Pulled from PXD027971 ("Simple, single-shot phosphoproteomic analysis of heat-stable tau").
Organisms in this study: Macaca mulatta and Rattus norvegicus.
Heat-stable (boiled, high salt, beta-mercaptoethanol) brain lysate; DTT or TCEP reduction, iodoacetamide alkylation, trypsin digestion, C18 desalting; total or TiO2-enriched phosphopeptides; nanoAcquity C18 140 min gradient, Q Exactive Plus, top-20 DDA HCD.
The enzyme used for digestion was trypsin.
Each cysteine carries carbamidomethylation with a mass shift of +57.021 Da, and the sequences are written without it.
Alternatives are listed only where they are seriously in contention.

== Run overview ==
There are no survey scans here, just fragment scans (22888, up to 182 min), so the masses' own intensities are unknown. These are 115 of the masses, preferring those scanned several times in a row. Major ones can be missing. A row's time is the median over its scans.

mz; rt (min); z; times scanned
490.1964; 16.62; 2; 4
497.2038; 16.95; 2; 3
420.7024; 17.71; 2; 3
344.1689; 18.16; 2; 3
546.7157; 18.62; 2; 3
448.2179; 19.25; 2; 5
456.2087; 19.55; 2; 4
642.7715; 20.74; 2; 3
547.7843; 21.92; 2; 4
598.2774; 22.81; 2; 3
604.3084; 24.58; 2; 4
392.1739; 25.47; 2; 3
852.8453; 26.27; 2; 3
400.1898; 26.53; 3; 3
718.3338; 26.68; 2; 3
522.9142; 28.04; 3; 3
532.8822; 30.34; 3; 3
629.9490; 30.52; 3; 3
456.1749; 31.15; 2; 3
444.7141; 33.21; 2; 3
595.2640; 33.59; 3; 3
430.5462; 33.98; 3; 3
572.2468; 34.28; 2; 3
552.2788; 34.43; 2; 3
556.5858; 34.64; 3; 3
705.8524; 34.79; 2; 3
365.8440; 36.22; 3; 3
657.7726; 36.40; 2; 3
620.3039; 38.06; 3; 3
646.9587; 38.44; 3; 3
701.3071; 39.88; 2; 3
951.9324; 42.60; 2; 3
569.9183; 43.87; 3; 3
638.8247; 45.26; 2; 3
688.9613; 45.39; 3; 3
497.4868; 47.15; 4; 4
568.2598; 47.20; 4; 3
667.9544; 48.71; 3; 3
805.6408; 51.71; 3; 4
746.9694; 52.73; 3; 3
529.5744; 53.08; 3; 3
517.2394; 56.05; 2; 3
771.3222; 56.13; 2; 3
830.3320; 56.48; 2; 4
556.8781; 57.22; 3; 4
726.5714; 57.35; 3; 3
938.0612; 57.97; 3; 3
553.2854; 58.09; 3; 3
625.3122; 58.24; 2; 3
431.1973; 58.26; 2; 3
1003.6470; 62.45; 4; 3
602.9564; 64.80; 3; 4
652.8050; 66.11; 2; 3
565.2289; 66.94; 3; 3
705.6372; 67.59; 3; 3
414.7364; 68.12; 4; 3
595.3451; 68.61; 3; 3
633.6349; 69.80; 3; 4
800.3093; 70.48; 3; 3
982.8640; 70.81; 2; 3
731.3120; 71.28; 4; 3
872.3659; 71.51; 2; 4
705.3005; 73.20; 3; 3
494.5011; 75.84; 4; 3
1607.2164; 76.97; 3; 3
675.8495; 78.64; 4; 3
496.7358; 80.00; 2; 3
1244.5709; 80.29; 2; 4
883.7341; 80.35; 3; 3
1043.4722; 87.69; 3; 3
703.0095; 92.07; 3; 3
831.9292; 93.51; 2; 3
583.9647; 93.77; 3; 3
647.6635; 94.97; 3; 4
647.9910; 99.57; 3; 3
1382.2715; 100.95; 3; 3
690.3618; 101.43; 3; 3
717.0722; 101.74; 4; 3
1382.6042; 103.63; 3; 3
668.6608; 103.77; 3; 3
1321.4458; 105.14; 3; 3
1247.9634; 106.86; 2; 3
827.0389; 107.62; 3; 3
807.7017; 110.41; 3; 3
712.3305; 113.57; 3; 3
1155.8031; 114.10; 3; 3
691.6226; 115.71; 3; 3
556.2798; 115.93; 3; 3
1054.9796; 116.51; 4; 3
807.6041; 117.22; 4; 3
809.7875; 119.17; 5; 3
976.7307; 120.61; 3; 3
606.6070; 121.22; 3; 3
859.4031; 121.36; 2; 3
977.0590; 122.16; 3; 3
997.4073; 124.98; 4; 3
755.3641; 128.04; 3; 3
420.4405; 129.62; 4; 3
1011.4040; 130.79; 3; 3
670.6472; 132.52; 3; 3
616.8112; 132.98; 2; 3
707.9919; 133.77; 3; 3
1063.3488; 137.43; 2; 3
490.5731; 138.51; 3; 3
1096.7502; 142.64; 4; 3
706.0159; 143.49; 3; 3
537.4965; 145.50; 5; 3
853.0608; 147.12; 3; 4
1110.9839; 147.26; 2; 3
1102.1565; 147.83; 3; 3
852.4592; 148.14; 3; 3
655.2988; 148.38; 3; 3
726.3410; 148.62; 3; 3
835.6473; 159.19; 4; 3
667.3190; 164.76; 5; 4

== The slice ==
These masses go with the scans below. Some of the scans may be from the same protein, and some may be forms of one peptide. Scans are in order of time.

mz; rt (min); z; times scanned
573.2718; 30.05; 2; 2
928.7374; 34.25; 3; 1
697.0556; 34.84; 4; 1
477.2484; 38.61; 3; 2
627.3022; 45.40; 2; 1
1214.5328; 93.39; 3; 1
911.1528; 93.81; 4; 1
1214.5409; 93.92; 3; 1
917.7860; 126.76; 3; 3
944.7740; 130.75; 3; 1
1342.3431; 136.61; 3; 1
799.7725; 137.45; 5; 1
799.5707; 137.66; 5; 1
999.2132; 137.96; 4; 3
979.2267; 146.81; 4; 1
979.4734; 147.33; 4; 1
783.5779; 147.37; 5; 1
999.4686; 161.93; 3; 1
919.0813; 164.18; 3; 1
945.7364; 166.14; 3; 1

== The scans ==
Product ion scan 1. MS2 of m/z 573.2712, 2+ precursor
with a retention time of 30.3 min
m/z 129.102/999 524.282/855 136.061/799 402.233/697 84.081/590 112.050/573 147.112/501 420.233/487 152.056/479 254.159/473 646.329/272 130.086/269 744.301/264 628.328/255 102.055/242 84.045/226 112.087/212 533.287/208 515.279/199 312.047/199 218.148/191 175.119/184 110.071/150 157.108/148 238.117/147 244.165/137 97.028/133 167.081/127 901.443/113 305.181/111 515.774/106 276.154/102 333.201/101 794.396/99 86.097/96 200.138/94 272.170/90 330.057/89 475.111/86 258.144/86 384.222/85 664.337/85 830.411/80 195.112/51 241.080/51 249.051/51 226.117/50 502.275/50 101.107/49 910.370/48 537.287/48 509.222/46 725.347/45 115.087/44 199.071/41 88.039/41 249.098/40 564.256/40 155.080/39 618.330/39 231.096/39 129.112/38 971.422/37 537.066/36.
Assigned peaks: 129.102: y1-H2O, 524.282: prec-H3PO4++, 402.233: y4, 84.081: immonium K-NH3, 147.112: y1, 420.233: b4-H3PO4, 254.159: b2, 646.329: b6-H3PO4, 130.086: y1-NH3, 744.301: b6, 628.328: y6, 102.055: immonium E, 84.045: immonium E-H2O, 112.087: immonium R-NH3, 218.148: y2, 901.443: b9-H3PO4, 305.181: y3, 333.201: b3-H2O, 794.396: y8-H3PO4, 200.138: y2-H2O, 384.222: y4-H2O, 830.411: b8-H3PO4, 195.112: internal PP, 101.107: immonium K, 910.370: b8-H2O, 564.256: prec-H2O++, 129.112: a1, 971.422: y9-H2O
Match: RPPS[+79.9663]PEPSAK [99%]

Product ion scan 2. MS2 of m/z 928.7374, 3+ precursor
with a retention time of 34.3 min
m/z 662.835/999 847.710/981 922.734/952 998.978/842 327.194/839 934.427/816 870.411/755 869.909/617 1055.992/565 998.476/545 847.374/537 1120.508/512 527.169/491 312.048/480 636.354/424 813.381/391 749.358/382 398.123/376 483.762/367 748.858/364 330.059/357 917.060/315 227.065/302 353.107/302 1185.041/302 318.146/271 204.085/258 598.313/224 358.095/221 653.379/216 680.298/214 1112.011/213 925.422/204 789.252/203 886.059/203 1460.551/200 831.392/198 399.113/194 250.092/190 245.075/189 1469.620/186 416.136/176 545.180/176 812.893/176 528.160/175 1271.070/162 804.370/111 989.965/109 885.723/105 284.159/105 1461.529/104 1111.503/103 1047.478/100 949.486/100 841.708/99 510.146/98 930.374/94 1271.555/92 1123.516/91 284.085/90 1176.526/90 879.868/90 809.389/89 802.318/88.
Assigned peaks: 662.835: y11++, 847.710: y22+++ isotope, 922.734: prec-H2O+++, 998.978: y17++ isotope, 327.194: y5++, 934.427: y16++, 870.411: y15++ isotope, 869.909: y15++, 1055.992: y18++, 998.476: y17++, 847.374: y22+++, 1120.508: y19++, 527.169: b5-H2O, 636.354: y5-NH3, 749.358: y13++ isotope, 483.762: y8++, 748.858: y13++, 227.065: b2-H2O, 1185.041: y20++, 598.313: y10++, 653.379: y5, 1112.011: y19-H2O++ isotope, 925.422: y16-H2O++, 789.252: b7, 886.059: y23+++ isotope, 399.113: b4-NH3, 245.075: b2, 416.136: b4, 545.180: b5, 812.893: y14++, 804.370: y14-NH3++, 989.965: y17-NH3++, 885.723: y23+++, 1111.503: y19-H2O++, 1047.478: y18-NH3++, 949.486: y8-NH3, 284.085: b3-H2O, 1176.526: y20-NH3++
Match: EDGNEEDKENQGDETQGQQPPQRR [99%]

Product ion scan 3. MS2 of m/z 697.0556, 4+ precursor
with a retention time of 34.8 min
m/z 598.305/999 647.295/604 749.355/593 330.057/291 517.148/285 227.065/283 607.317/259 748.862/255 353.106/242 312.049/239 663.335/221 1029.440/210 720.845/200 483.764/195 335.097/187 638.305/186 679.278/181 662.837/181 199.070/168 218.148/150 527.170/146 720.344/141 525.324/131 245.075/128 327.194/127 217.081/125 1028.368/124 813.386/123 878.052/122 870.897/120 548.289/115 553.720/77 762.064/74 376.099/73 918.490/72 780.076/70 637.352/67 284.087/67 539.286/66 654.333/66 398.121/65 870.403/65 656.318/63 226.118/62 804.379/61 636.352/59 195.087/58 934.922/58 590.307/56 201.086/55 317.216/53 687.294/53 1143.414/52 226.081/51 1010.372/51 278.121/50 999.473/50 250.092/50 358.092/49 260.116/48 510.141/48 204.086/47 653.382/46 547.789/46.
Against scan 2, the neutral mass is about 1.00 Da heavier. Recurring here: scan 2's b2, y5, y5++, y8++, y11++ and y13++. Shifted by that mass, divided by the ion's charge: that scan's y14++ to 813.386, y15++ to 870.403, y16++ to 934.922.
Assigned peaks: 227.065: b2-H2O, 748.862: y13++, 663.335: y11++ isotope, 720.845: y12++ isotope, 483.764: y8++, 662.837: y11++, 527.170: b5-H2O, 720.344: y12++, 245.075: b2, 327.194: y5++, 217.081: a2, 1028.368: b9-H2O, 813.386: y14++, 870.897: y15++ isotope, 284.087: b3-H2O, 870.403: y15++, 804.379: y14-H2O++, 636.352: y5-NH3, 934.922: y16++, 1143.414: b10-NH3, 653.382: y5, 547.789: y9++
Match: EDGNEEDKENQ[+0.9840]GDETQGQQPPQRR [55%] or EDGNEEDKENQGDETQ[+0.9840]GQQPPQRR [15%] or EDGNEEDKEN[+0.9840]QGDETQGQQPPQRR [10%]

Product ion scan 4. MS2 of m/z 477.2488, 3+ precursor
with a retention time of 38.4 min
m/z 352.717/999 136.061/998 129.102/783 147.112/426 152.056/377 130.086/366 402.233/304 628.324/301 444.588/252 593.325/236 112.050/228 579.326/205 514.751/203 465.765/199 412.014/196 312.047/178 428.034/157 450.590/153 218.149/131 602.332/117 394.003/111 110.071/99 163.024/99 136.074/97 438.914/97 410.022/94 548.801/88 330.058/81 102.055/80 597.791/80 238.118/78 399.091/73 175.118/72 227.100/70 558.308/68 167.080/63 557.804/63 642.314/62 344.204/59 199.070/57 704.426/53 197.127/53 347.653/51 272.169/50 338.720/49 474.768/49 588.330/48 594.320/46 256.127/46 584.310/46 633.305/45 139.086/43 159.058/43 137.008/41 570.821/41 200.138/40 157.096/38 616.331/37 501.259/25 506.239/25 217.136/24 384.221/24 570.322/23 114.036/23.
Relative to scan 1, the neutral mass is about 284.20 Da heavier. The peaks in common include that scan's y1, y2, y4 and y6.
Assigned peaks: 352.717: b6-H3PO4++, 129.102: y1-H2O, 147.112: y1, 130.086: y1-NH3, 402.233: y4, 628.324: y6, 444.588: prec-H3PO4+++, 593.325: b11-H3PO4++, 514.751: b8++, 465.765: b8-H3PO4++, 218.149: y2, 602.332: y11-H3PO4++, 102.055: immonium E, 597.791: b10-H2O++, 238.118: internal PSA-H2O, 227.100: internal PE, 558.308: b10-H3PO4++ isotope, 557.804: b10-H3PO4++, 642.314: b11++, 704.426: b6-H3PO4, 256.127: internal PSA, 633.305: b11-H2O++, 200.138: y2-H2O, 506.239: b8-NH3++, 384.221: y4-H2O
Match: KRRPPS[+79.9663]PEPSAK [90%]

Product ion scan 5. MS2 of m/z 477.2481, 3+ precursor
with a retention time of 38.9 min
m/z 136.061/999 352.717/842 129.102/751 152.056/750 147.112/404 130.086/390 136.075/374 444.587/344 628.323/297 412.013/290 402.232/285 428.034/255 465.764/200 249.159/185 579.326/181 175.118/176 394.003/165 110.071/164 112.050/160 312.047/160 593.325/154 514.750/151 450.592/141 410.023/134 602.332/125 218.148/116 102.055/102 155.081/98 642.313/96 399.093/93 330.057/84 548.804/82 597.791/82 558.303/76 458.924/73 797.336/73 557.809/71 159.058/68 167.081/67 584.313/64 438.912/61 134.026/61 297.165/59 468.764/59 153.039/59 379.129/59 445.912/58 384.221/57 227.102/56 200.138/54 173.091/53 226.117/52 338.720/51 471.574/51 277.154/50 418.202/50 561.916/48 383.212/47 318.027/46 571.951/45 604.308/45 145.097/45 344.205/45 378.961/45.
Same precursor as scan 4. The peaks in common include that scan's b8++, b11++, y1, y2, y4 and y6.
Assigned peaks: 352.717: b6-H3PO4++, 129.102: y1-H2O, 147.112: y1, 130.086: y1-NH3, 444.587: prec-H3PO4+++, 628.323: y6, 402.232: y4, 465.764: b8-H3PO4++, 593.325: b11-H3PO4++, 514.750: b8++, 602.332: y11-H3PO4++, 218.148: y2, 102.055: immonium E, 642.313: b11++, 597.791: b10-H2O++, 557.809: b10-H3PO4++, 384.221: y4-H2O, 200.138: y2-H2O, 471.574: prec-NH3+++
Match: KRRPPS[+79.9663]PEPSAK [90%]

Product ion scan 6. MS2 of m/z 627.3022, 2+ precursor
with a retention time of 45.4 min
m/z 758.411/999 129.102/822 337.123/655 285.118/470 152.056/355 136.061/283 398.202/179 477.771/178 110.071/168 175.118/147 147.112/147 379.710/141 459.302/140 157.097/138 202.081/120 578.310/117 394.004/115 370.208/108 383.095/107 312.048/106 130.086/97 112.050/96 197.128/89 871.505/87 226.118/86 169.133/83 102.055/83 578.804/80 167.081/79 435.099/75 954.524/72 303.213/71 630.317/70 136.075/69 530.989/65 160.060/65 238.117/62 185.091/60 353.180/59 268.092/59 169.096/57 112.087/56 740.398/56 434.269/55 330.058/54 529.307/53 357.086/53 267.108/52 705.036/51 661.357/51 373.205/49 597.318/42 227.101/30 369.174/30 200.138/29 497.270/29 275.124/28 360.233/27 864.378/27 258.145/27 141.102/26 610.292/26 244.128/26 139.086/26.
Assigned peaks: 758.411: y7, 129.102: y1-H2O, 285.118: b3-H3PO4, 398.202: b4-H3PO4, 477.771: y9-H3PO4++, 147.112: y1, 379.710: y7++, 459.302: y4, 202.081: b2, 578.310: prec-H3PO4++, 383.095: b3, 130.086: y1-NH3, 954.524: y9-H3PO4, 303.213: y2, 112.087: immonium R-NH3, 740.398: y7-H2O, 661.357: y6, 360.233: y3
Match: SNT[+79.9663]LPSDVGRK [90%]

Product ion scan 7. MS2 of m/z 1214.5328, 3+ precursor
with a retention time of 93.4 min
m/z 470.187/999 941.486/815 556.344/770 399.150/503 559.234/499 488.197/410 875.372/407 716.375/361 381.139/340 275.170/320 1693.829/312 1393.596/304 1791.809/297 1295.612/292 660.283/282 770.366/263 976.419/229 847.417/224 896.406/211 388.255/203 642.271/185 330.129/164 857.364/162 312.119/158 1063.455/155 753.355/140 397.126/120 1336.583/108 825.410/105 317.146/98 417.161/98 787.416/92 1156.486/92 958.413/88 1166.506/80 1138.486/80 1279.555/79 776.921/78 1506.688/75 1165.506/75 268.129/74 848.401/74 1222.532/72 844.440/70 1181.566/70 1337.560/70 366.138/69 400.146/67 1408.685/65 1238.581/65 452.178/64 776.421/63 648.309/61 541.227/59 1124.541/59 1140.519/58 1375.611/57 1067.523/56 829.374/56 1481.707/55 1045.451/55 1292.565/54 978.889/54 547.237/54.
Assigned peaks: 470.187: b5-H2O, 941.486: y10, 556.344: y6, 399.150: b4-H2O, 559.234: b6, 488.197: b5, 875.372: b9, 716.375: y7, 275.170: y3, 1693.829: y20-H3PO4, 1393.596: y16, 1791.809: y20, 1295.612: y16-H3PO4, 660.283: b7, 847.417: y20-H3PO4++, 896.406: y20++, 388.255: y4, 642.271: b7-H2O, 330.129: b3, 857.364: b9-H2O, 312.119: b3-H2O, 317.146: internal TQS, 417.161: b4, 787.416: y8, 1166.506: y12 isotope, 1279.555: y14, 1506.688: y17, 1165.506: y12, 1222.532: y13, 844.440: y9, 1181.566: y14-H3PO4, 1408.685: y17-H3PO4, 648.309: y16-H3PO4++, 541.227: b6-H2O, 1124.541: y13-H3PO4, 1140.519: b12-H2O, 1375.611: y31-NH3++, 1067.523: y12-H3PO4
Match: [+42.0106]-AESSAATQSPSVSSSSSGAEPSTLGGGGGS[+79.9663]PGACPALGAK [99%]

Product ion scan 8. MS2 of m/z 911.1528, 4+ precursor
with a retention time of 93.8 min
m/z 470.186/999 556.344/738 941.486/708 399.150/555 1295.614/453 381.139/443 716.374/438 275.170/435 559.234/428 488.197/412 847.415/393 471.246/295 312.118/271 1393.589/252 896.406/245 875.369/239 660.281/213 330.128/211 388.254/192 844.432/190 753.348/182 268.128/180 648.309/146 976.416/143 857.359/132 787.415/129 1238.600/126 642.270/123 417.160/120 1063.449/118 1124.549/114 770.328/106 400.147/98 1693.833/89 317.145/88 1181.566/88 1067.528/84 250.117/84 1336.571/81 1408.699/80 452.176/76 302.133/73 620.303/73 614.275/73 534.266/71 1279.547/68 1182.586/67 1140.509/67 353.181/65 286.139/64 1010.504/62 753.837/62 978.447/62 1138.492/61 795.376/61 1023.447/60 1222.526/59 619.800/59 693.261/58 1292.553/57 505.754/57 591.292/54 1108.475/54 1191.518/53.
Same neutral mass as scan 7, in a different charge state and at about the same time. Shared peaks include scan 7's y7, y8, y9, y10, y13, y14, y16 and y20++.
Assigned peaks: 470.186: b5-H2O, 556.344: y6, 941.486: y10, 399.150: b4-H2O, 1295.614: y16-H3PO4, 716.374: y7, 275.170: y3, 559.234: b6, 488.197: b5, 847.415: y20-H3PO4++, 471.246: y10++, 312.118: b3-H2O, 1393.589: y16, 896.406: y20++, 875.369: b9, 660.281: b7, 330.128: b3, 388.254: y4, 844.432: y9, 268.128: internal PST-H2O, 648.309: y16-H3PO4++, 857.359: b9-H2O, 787.415: y8, 1238.600: y15-H3PO4, 642.270: b7-H2O, 417.160: b4, 1124.549: y13-H3PO4, 770.328: b8-H2O, 1693.833: y20-H3PO4, 317.145: internal TQS, 1181.566: y14-H3PO4, 1067.528: y12-H3PO4, 1336.571: y15, 1408.699: y17-H3PO4, 302.133: a3, 620.303: y15-H3PO4++ isotope, 534.266: y12-H3PO4++, 1279.547: y14, 1140.509: b12-H2O, 286.139: internal PST, 1010.504: y11-H3PO4, 753.837: y17++, 1222.526: y13, 619.800: y15-H3PO4++, 505.754: y11-H3PO4++, 591.292: y14-H3PO4++, 1108.475: y11
Match: [+42.0106]-AESSAATQSPSVSSSSSGAEPSTLGGGGGS[+79.9663]PGACPALGAK [99%]

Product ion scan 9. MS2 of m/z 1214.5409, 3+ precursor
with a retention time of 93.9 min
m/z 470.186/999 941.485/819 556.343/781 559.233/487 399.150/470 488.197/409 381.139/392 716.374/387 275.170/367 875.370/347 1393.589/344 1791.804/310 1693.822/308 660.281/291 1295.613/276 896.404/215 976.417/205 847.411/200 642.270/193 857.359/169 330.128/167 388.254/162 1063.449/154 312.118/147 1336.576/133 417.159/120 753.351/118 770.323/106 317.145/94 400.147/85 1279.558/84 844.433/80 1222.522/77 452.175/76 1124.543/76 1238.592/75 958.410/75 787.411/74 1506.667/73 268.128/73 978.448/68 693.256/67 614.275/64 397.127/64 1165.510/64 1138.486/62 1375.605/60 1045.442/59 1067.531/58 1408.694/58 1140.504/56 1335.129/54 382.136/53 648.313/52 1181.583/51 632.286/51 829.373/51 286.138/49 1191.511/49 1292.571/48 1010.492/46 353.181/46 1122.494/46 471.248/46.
Same neutral mass as scan 8, in a different charge state and at about the same time. The peaks in common include that scan's y8, y9, y10, y10++, y13, y15, y16 and y20++.
Assigned peaks: 470.186: b5-H2O, 941.485: y10, 556.343: y6, 559.233: b6, 399.150: b4-H2O, 488.197: b5, 716.374: y7, 275.170: y3, 875.370: b9, 1393.589: y16, 1791.804: y20, 1693.822: y20-H3PO4, 660.281: b7, 1295.613: y16-H3PO4, 896.404: y20++, 847.411: y20-H3PO4++, 642.270: b7-H2O, 857.359: b9-H2O, 330.128: b3, 388.254: y4, 312.118: b3-H2O, 1336.576: y15, 417.159: b4, 770.323: b8-H2O, 317.145: internal TQS, 844.433: y9, 1222.522: y13, 1124.543: y13-H3PO4, 1238.592: y15-H3PO4, 787.411: y8, 268.128: internal PST-H2O, 1165.510: y12, 1067.531: y12-H3PO4, 1408.694: y17-H3PO4, 1140.504: b12-H2O, 1335.129: y31-H3PO4++, 648.313: y16-H3PO4++, 632.286: a7, 286.138: internal PST, 471.248: y10++
Match: [+42.0106]-AESSAATQSPSVSSSSSGAEPSTLGGGGGS[+79.9663]PGACPALGAK [99%]

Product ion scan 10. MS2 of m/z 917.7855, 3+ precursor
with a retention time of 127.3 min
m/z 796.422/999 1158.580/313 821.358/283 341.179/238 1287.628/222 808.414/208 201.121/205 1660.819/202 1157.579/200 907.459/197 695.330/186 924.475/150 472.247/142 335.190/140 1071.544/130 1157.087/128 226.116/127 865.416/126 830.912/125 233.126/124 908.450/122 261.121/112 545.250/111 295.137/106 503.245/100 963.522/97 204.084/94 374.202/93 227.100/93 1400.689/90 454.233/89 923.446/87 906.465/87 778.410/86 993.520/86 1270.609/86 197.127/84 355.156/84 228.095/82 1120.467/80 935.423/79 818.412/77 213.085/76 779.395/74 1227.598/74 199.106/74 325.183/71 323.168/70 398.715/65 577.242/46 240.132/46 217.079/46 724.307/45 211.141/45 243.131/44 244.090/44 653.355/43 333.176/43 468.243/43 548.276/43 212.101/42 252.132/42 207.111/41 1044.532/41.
Assigned peaks: 796.422: y7, 1158.580: y10, 341.179: b4-H3PO4, 1287.628: y11, 808.414: b8-H3PO4, 201.121: b2, 1660.819: y14, 1157.579: y20++ isotope, 907.459: y8-NH3, 695.330: b7-H3PO4, 924.475: y8, 472.247: y4, 335.190: y3, 1071.544: y9, 1157.087: y20++, 226.116: internal PQ, 830.912: y14++, 233.126: internal PY-CO, 261.121: internal PY, 503.245: internal PYLE, 374.202: internal PYL, 454.233: y4-H2O, 906.465: y8-H2O, 778.410: y7-H2O, 993.520: b10-H3PO4, 355.156: internal PQE, 779.395: y7-NH3, 325.183: internal PNL, 398.715: y7++, 217.079: internal ES, 243.131: internal EL, 653.355: internal PQELGK, 468.243: internal PQEL, 212.101: internal PN, 1044.532: y18++
Match: LSAS[+79.9663]PQELGKPYLESFQPNLHSTK [98%]

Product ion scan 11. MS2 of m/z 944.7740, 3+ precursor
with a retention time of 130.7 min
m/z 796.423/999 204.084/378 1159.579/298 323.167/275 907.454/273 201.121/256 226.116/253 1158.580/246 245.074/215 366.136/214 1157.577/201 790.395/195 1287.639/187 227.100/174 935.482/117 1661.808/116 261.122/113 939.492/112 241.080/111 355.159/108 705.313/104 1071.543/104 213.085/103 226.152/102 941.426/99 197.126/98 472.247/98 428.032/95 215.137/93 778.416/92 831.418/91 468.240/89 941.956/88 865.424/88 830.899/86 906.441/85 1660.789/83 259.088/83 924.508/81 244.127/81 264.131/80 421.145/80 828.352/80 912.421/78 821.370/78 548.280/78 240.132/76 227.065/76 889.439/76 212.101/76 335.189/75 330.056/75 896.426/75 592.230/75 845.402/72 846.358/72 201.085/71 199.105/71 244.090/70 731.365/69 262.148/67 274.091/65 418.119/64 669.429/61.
Assigned peaks: 796.423: y7, 1159.579: y10 isotope, 907.454: y8-NH3, 201.121: b2, 1158.580: y10, 355.159: internal PQE, 1071.543: y9, 472.247: y4, 778.416: y7-H2O, 468.240: internal PQEL, 421.145: b4-H2O, 828.352: b14-H2O++, 335.189: y3
Match: LSAS[+79.9663]PQELGKPY[+79.9663]LESFQPNLHSTK at M+1 [45%] or LS[+79.9663]AS[+79.9663]PQELGKPYLESFQPNLHSTK at M+1 [40%]

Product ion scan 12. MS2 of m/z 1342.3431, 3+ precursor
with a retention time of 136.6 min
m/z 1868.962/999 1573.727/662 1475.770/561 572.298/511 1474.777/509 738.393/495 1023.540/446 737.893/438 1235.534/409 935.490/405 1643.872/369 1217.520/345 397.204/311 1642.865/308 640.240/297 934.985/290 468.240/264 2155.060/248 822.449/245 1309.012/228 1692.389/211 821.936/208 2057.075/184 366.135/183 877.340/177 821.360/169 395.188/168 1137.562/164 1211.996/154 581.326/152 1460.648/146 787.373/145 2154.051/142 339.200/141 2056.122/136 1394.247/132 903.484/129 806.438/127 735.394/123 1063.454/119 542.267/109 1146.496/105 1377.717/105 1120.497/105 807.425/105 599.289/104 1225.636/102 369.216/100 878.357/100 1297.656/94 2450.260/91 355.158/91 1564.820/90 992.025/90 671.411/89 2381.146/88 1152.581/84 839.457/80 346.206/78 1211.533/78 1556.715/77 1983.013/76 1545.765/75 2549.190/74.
Assigned peaks: none
Match: unassigned

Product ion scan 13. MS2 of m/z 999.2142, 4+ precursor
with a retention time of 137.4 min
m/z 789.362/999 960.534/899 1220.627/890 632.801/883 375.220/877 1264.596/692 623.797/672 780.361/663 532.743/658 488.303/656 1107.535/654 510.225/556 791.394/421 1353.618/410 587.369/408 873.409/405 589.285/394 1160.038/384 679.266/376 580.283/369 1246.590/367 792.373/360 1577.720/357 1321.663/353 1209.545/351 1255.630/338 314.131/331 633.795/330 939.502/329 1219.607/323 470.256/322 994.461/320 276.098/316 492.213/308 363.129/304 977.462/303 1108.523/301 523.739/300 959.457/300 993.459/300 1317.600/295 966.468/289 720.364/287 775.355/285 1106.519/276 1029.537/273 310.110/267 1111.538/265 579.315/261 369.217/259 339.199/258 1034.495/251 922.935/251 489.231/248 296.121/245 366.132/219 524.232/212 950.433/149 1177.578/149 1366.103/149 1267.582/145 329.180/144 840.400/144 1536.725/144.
Assigned peaks: 789.362: b14++, 960.534: y8, 632.801: b11++, 375.220: y3, 1264.596: b11, 623.797: b11-H2O++, 780.361: b14-H2O++, 532.743: b9++, 488.303: y4, 1107.535: b21-NH3++, 1353.618: y11, 587.369: y5, 873.409: b16++, 589.285: b10++, 1160.038: y21-H3PO4++, 580.283: b10-H2O++, 1246.590: b11-H2O, 1577.720: b14, 1255.630: y11-H3PO4, 314.131: internal PSE, 977.462: b8, 523.739: b9-H2O++, 959.457: b8-H2O, 993.459: b19-NH3++, 1029.537: y9-H3PO4, 1111.538: y20-H3PO4++, 579.315: b5, 339.199: internal PAVA, 922.935: b17++, 489.231: b8++, 296.121: internal PSE-H2O, 524.232: b9-NH3++, 1177.578: b10, 329.180: b3, 840.400: b7
Match: KAEHICTHSLSPSEPAVASVEKDS[+79.9663]PES[+79.9663]PFEVIIDK [70%] or KAEHICTHSLSPSEPAVAS[+79.9663]VEKDSPES[+79.9663]PFEVIIDK [15%]

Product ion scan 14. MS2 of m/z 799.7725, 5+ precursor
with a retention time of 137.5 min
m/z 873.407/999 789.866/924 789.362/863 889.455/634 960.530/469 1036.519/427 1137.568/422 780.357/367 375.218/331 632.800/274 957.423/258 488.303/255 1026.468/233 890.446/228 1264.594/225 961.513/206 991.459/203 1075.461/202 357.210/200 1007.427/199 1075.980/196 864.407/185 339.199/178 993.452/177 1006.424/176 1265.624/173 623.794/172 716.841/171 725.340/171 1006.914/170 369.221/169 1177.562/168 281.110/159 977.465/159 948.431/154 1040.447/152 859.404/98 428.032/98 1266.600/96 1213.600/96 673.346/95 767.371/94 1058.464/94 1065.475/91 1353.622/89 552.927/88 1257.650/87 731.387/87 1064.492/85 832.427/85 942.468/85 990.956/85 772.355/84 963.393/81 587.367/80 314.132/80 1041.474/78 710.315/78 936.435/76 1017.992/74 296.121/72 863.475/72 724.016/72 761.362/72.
Assigned peaks: 873.407: b16++, 789.866: b14++ isotope, 789.362: b14++, 960.530: y8, 780.357: b14-H2O++, 375.218: y3, 632.800: b11++, 488.303: y4, 1026.468: y18-H3PO4++, 1264.594: b11, 991.459: y17-H3PO4++ isotope, 1075.461: y18++, 357.210: y3-H2O, 864.407: b16-H2O++, 339.199: internal PAVA, 993.452: b19-NH3++, 623.794: b11-H2O++, 1177.562: b10, 1353.622: y11, 1064.492: b9, 990.956: y17-H3PO4++, 587.367: y5, 314.132: internal PSE, 296.121: internal PSE-H2O, 863.475: y7
Match: KAEHICTHSLSPSEPAVASVEKDS[+79.9663]PES[+79.9663]PFEVIIDK at M+1 [75%] or KAEHICTHSLSPSEPAVAS[+79.9663]VEKDSPES[+79.9663]PFEVIIDK at M+1 [15%]

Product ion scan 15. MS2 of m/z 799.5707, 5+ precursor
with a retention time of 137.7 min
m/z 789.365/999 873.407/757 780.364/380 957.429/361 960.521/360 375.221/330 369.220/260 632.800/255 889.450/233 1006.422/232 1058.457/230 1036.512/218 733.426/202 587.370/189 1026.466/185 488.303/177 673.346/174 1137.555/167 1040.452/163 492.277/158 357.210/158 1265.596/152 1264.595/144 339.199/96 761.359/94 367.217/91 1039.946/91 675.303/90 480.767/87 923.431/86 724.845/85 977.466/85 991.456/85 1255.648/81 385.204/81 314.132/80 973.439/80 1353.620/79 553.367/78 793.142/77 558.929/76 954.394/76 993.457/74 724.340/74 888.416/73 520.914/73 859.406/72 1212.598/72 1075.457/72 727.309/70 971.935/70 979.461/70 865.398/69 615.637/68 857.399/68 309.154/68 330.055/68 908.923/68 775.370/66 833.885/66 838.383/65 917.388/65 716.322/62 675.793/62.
Assigned peaks: 789.365: b14++, 873.407: b16++, 780.364: b14-H2O++, 960.521: y8, 375.221: y3, 632.800: b11++, 587.370: y5, 1026.466: y18-H3PO4++, 488.303: y4, 1040.452: y17++ isotope, 357.210: y3-H2O, 1265.596: b11 isotope, 1264.595: b11, 339.199: internal PAVA, 1039.946: y17++, 480.767: y8++, 724.845: b13++, 977.466: b8, 1255.648: y11-H3PO4, 385.204: internal SLSP, 314.132: internal PSE, 1353.620: y11, 558.929: b15+++, 993.457: b19-NH3++, 1075.457: y18++, 615.637: b17+++, 716.322: b13-NH3++
Match: KAEHICTHSLSPSEPAVASVEKDS[+79.9663]PES[+79.9663]PFEVIIDK [75%] or KAEHICTHSLSPSEPAVAS[+79.9663]VEKDSPES[+79.9663]PFEVIIDK [10%]

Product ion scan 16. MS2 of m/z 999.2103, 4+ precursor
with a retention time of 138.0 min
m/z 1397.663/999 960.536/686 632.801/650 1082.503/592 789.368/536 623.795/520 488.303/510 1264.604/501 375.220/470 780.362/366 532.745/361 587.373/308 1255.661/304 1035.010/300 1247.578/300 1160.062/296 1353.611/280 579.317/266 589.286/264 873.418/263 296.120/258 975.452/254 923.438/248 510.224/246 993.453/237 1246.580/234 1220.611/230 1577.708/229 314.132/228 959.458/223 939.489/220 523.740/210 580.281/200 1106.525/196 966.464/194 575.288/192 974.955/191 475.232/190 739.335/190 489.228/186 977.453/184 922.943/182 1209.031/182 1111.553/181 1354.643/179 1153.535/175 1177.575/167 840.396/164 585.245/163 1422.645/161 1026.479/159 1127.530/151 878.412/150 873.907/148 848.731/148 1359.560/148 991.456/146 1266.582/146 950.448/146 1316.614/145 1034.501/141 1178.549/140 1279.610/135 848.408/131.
Assigned peaks: 960.536: y8, 632.801: b11++, 789.368: b14++, 623.795: b11-H2O++, 488.303: y4, 1264.604: b11, 375.220: y3, 780.362: b14-H2O++, 532.745: b9++, 587.373: y5, 1255.661: y11-H3PO4, 1247.578: b11-NH3, 1160.062: y21-H3PO4++, 1353.611: y11, 579.317: b5, 589.286: b10++, 873.418: b16++, 296.120: internal PSE-H2O, 923.438: b17++ isotope, 993.453: b19-NH3++, 1246.580: b11-H2O, 1577.708: b14, 314.132: internal PSE, 959.458: b8-H2O, 523.740: b9-H2O++, 580.281: b10-H2O++, 739.335: b6, 489.228: b8++, 977.453: b8, 922.943: b17++, 1209.031: y21++, 1177.575: b10, 840.396: b7, 1422.645: y12-H3PO4, 1026.479: y18-H3PO4++, 1127.530: y9, 1316.614: y24-H3PO4++
Match: KAEHICTHSLSPSEPAVASVEKDS[+79.9663]PES[+79.9663]PFEVIIDK [80%] or KAEHICTHSLSPSEPAVAS[+79.9663]VEKDSPES[+79.9663]PFEVIIDK [15%]

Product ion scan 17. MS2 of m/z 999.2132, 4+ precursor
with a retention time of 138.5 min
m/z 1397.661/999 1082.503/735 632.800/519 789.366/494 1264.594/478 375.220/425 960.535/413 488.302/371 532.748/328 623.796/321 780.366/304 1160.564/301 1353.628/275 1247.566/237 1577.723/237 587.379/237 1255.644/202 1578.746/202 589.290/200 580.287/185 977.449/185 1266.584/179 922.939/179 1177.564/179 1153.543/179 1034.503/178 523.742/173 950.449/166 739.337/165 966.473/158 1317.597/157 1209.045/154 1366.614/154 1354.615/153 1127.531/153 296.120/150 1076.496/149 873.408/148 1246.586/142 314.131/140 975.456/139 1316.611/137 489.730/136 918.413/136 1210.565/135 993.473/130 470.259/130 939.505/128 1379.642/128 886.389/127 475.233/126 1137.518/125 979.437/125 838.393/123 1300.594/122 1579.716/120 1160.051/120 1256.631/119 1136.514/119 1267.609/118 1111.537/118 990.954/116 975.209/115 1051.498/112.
Assigned peaks: 632.800: b11++, 789.366: b14++, 1264.594: b11, 375.220: y3, 960.535: y8, 488.302: y4, 532.748: b9++, 623.796: b11-H2O++, 780.366: b14-H2O++, 1160.564: b10-NH3, 1353.628: y11, 1247.566: b11-NH3, 1577.723: b14, 587.379: y5, 1255.644: y11-H3PO4, 589.290: b10++, 580.287: b10-H2O++, 977.449: b8, 922.939: b17++, 1177.564: b10, 523.742: b9-H2O++, 739.337: b6, 1209.045: y21++, 1127.531: y9, 296.120: internal PSE-H2O, 873.408: b16++, 1246.586: b11-H2O, 314.131: internal PSE, 1316.611: y24-H3PO4++, 993.473: b19-NH3++, 1160.051: y21-H3PO4++, 1111.537: y20-H3PO4++, 990.954: y17-H3PO4++, 1051.498: b20++
Match: KAEHICTHSLSPSEPAVASVEKDS[+79.9663]PES[+79.9663]PFEVIIDK [80%] or KAEHICTHSLSPSEPAVAS[+79.9663]VEKDSPES[+79.9663]PFEVIIDK [10%]

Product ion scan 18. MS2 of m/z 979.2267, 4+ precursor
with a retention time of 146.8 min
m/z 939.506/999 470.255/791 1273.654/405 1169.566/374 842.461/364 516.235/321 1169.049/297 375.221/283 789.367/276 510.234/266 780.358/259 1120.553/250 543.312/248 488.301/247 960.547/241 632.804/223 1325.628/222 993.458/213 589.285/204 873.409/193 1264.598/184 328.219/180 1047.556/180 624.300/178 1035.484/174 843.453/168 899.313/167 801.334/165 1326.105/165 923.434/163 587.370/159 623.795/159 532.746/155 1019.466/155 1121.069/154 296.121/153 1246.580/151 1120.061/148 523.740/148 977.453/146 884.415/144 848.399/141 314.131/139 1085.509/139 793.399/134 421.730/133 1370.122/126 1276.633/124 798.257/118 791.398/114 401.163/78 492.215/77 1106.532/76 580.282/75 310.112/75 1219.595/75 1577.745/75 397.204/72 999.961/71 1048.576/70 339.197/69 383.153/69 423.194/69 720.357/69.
Assigned peaks: 1273.654: y11, 1169.049: y21++, 375.221: y3, 789.367: b14++, 780.358: b14-H2O++, 488.301: y4, 960.547: y8, 632.804: b11++, 1325.628: y24++, 993.458: b19-NH3++, 589.285: b10++, 873.409: b16++, 1264.598: b11, 1047.556: y9, 624.300: b11-NH3++, 1035.484: y18++, 587.370: y5, 623.795: b11-H2O++, 532.746: b9++, 296.121: internal PSE-H2O, 1246.580: b11-H2O, 1120.061: y21-H3PO4++, 523.740: b9-H2O++, 977.453: b8, 314.131: internal PSE, 793.399: y14-H3PO4++, 1276.633: y24-H3PO4++, 401.163: internal SPSE, 580.282: b10-H2O++, 1577.745: b14, 397.204: internal EPAV, 999.961: y17++, 339.197: internal PAVA
Match: KAEHICTHSLSPSEPAVASVEKDS[+79.9663]PESPFEVIIDK [85%]

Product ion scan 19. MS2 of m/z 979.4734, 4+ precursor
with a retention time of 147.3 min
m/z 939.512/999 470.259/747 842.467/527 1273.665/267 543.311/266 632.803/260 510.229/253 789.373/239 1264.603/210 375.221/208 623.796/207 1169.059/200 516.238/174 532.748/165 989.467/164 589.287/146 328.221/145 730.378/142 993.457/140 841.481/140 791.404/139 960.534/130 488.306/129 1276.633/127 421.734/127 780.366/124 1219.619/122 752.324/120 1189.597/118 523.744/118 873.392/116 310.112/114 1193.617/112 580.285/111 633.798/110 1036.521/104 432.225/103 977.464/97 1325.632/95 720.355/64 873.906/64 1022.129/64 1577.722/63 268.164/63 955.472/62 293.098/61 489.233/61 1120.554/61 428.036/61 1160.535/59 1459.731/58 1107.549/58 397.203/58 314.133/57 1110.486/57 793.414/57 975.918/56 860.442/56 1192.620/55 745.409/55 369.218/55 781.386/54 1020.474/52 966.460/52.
Assigned peaks: 1273.665: y11, 632.803: b11++, 789.373: b14++, 1264.603: b11, 375.221: y3, 623.796: b11-H2O++, 1169.059: y21++, 532.748: b9++, 589.287: b10++, 993.457: b19-NH3++, 960.534: y8, 488.306: y4, 1276.633: y24-H3PO4++, 780.366: b14-H2O++, 523.744: b9-H2O++, 580.285: b10-H2O++, 977.464: b8, 1325.632: y24++, 1577.722: b14, 268.164: internal PAV, 489.233: b8++, 1120.554: y20++, 1160.535: b10-NH3, 397.203: internal EPAV, 314.133: internal PSE, 793.414: y14-H3PO4++
Match: KAEHICTHSLSPSEPAVASVEKDS[+79.9663]PESPFEVIIDK at M+1 [70%] or KAEHICTHSLSPSEPAVASVEKDSPES[+79.9663]PFEVIIDK at M+1 [10%] or KAEHICTHSLSPSEPAVAS[+79.9663]VEKDSPESPFEVIIDK at M+1 [5%]

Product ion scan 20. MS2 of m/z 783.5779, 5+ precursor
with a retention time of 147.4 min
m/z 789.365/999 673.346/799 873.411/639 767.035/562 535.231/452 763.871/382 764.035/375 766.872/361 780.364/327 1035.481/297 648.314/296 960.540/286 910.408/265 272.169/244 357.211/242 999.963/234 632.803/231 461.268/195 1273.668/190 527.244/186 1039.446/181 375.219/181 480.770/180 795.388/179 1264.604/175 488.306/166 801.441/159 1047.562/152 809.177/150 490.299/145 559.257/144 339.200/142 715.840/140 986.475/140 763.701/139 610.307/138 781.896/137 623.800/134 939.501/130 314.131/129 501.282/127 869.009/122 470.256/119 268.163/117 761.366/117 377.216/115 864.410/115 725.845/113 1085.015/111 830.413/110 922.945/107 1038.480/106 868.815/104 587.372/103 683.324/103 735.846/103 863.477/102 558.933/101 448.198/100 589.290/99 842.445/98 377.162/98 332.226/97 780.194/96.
The same neutral mass as scan 18, in a different charge state. Shared peaks include that scan's y3, y4, y5, y8, y9, y11, y17++ and y18++.
Assigned peaks: 789.365: b14++, 873.411: b16++, 780.364: b14-H2O++, 1035.481: y18++, 960.540: y8, 357.211: y3-H2O, 999.963: y17++, 632.803: b11++, 1273.668: y11, 375.219: y3, 480.770: y8++, 1264.604: b11, 488.306: y4, 1047.562: y9, 339.200: internal PAVA, 715.840: b13-H2O++, 623.800: b11-H2O++, 314.131: internal PSE, 268.163: internal PAV, 864.410: b16-H2O++, 1085.015: y19++, 922.945: b17++, 587.372: y5, 863.477: y7, 558.933: b15+++, 589.290: b10++
Match: KAEHICTHSLSPSEPAVASVEKDS[+79.9663]PESPFEVIIDK [80%] or KAEHICTHSLSPSEPAVAS[+79.9663]VEKDSPESPFEVIIDK [10%]

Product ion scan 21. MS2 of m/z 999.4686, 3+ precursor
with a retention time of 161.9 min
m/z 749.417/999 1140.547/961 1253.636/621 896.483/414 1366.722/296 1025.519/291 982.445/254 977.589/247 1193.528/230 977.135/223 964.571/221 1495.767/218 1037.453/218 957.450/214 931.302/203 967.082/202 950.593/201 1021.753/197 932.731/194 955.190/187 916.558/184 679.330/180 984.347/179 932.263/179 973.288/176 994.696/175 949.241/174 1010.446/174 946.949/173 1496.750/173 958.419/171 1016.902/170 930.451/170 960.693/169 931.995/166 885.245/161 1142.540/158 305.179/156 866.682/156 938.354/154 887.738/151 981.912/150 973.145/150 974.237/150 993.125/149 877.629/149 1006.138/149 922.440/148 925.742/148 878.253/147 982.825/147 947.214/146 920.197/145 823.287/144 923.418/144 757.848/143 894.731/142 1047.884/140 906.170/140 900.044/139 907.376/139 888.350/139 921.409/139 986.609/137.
Assigned peaks: 749.417: y7, 1140.547: y10, 1253.636: y11, 896.483: y8, 1366.722: y12, 1025.519: y9, 1193.528: b11-H3PO4, 1495.767: y13, 1037.453: b9, 305.179: y3, 922.440: b8
Match: IKESETFSDSS[+79.9663]PIEIIDEFPTFVSAK [50%] or IKESETFSDS[+79.9663]SPIEIIDEFPTFVSAK [15%] or IKES[+79.9663]ETFSDSSPIEIIDEFPTFVSAK [10%] or IKESETFS[+79.9663]DSSPIEIIDEFPTFVSAK [5%]

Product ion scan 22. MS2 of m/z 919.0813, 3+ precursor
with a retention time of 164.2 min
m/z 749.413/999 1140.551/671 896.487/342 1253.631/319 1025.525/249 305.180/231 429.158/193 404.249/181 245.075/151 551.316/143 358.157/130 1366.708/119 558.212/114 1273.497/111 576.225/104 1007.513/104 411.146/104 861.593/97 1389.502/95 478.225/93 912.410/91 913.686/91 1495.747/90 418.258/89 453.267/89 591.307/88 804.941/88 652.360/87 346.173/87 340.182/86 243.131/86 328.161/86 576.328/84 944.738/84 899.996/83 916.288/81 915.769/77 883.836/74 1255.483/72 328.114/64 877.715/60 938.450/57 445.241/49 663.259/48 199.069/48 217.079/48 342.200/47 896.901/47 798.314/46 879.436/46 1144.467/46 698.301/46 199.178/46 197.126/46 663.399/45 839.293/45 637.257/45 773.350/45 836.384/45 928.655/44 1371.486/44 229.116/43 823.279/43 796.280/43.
Assigned peaks: 749.413: y7, 1140.551: y10, 896.487: y8, 1253.631: y11, 1025.525: y9, 305.180: y3, 429.158: b4-H2O, 404.249: y4, 245.075: internal DE, 551.316: y5, 358.157: internal IDE, 1366.708: y12, 576.225: b5-H2O, 1007.513: y9-H2O, 1389.502: b12, 1495.747: y13, 453.267: internal PIEI, 652.360: y6, 346.173: internal FPT, 340.182: internal PIE, 243.131: internal IE, 328.161: internal FPT-H2O, 328.114: b3-H2O, 445.241: internal PTFV, 663.259: b6-H2O, 199.069: b2-H2O, 217.079: b2, 342.200: internal IID, 1371.486: b12-H2O, 229.116: internal ID
Match: ESETFSDSS[+79.9663]PIEIIDEFPTFVSAK [70%] or ESETFSDS[+79.9663]SPIEIIDEFPTFVSAK [15%] or ESETFS[+79.9663]DSSPIEIIDEFPTFVSAK [5%]

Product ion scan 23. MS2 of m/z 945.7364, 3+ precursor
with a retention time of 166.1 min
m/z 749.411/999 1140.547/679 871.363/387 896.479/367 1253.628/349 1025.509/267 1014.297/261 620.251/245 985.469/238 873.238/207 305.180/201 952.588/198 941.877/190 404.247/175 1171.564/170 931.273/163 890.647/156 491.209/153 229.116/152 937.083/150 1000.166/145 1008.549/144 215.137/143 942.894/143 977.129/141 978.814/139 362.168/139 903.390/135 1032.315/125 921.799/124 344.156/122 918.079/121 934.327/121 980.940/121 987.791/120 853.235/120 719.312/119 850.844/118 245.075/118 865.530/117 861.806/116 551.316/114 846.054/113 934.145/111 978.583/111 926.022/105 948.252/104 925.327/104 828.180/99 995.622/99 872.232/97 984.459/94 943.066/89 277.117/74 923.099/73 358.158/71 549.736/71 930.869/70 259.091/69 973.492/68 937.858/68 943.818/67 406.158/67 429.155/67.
Assigned peaks: 749.411: y7, 1140.547: y10, 896.479: y8, 1253.628: y11, 1025.509: y9, 305.180: y3, 404.247: y4, 1032.315: b9-H3PO4, 551.316: y5, 358.158: internal IDE, 429.155: b4-H3PO4
Match: ES[+79.9663]ETFSDSS[+79.9663]PIEIIDEFPTFVSAK [20%] or ESET[+79.9663]FSDSS[+79.9663]PIEIIDEFPTFVSAK [15%] or ESETFS[+79.9663]DSS[+79.9663]PIEIIDEFPTFVSAK [15%] or ESETFSDS[+79.9663]S[+79.9663]PIEIIDEFPTFVSAK [10%]

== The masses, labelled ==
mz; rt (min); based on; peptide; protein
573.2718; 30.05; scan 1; RPPS[+79.9663]PEPSAK; Sptbn1
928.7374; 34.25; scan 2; EDGNEEDKENQGDETQGQQPPQRR; Ybx1
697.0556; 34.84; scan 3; EDGNEEDKENQ[+0.9840]GDETQGQQPPQRR (uncertain); Ybx1, if the peptide is right
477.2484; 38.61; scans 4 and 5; KRRPPS[+79.9663]PEPSAK; Sptbn1
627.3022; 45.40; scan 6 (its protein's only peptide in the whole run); SNT[+79.9663]LPSDVGRK; Grip1 (rests on one peptide)
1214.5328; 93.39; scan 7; [+42.0106]-AESSAATQSPSVSSSSSGAEPSTLGGGGGS[+79.9663]PGACPALGAK; Rtn3
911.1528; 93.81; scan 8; [+42.0106]-AESSAATQSPSVSSSSSGAEPSTLGGGGGS[+79.9663]PGACPALGAK; Rtn3
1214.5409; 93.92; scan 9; [+42.0106]-AESSAATQSPSVSSSSSGAEPSTLGGGGGS[+79.9663]PGACPALGAK; Rtn3
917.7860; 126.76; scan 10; LSAS[+79.9663]PQELGKPYLESFQPNLHSTK; Rtn4
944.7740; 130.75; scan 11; LSAS[+79.9663]PQELGKPY[+79.9663]LESFQPNLHSTK at M+1 (site uncertain); Rtn4
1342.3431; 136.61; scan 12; unknown; -
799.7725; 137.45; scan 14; KAEHICTHSLSPSEPAVASVEKDS[+79.9663]PES[+79.9663]PFEVIIDK at M+1 (site uncertain); Rtn3
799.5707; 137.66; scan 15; KAEHICTHSLSPSEPAVASVEKDS[+79.9663]PES[+79.9663]PFEVIIDK (site uncertain); Rtn3
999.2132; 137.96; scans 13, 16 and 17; KAEHICTHSLSPSEPAVASVEKDS[+79.9663]PES[+79.9663]PFEVIIDK (site uncertain); Rtn3
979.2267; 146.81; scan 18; KAEHICTHSLSPSEPAVASVEKDS[+79.9663]PESPFEVIIDK; Rtn3
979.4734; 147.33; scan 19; KAEHICTHSLSPSEPAVASVEKDS[+79.9663]PESPFEVIIDK at M+1 (site uncertain); Rtn3
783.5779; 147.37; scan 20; KAEHICTHSLSPSEPAVASVEKDS[+79.9663]PESPFEVIIDK (site uncertain); Rtn3
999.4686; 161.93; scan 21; IKESETFSDSS[+79.9663]PIEIIDEFPTFVSAK (site uncertain); Rtn4
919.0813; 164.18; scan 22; ESETFSDSS[+79.9663]PIEIIDEFPTFVSAK (site uncertain); Rtn4
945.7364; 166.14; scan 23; ES[+79.9663]ETFSDSS[+79.9663]PIEIIDEFPTFVSAK (only a guess); Rtn4, if the peptide is right

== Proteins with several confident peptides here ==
- Scans 1, 4 and 5: 2 peptides of Spectrin beta chain (Sptbn1, A6JQC5, Rattus norvegicus). These scans cover residues 2097-2108 of its 2363 residues.
- Scans 7, 8, 9, 13, 14, 15, 16, 17, 18, 19 and 20: 2 peptides of Reticulon-3 (Rtn3, Q6RJR6, Rattus norvegicus). These scans cover residues 2-41 and 186-220 of its 940 residues.
- Scans 10, 11, 21 and 22: 3 peptides of Reticulon-4 (Rtn4, Q9JK11, Rattus norvegicus). These scans cover residues 763-786 and 827-852 of its 1163 residues. Scan 23 may belong here too.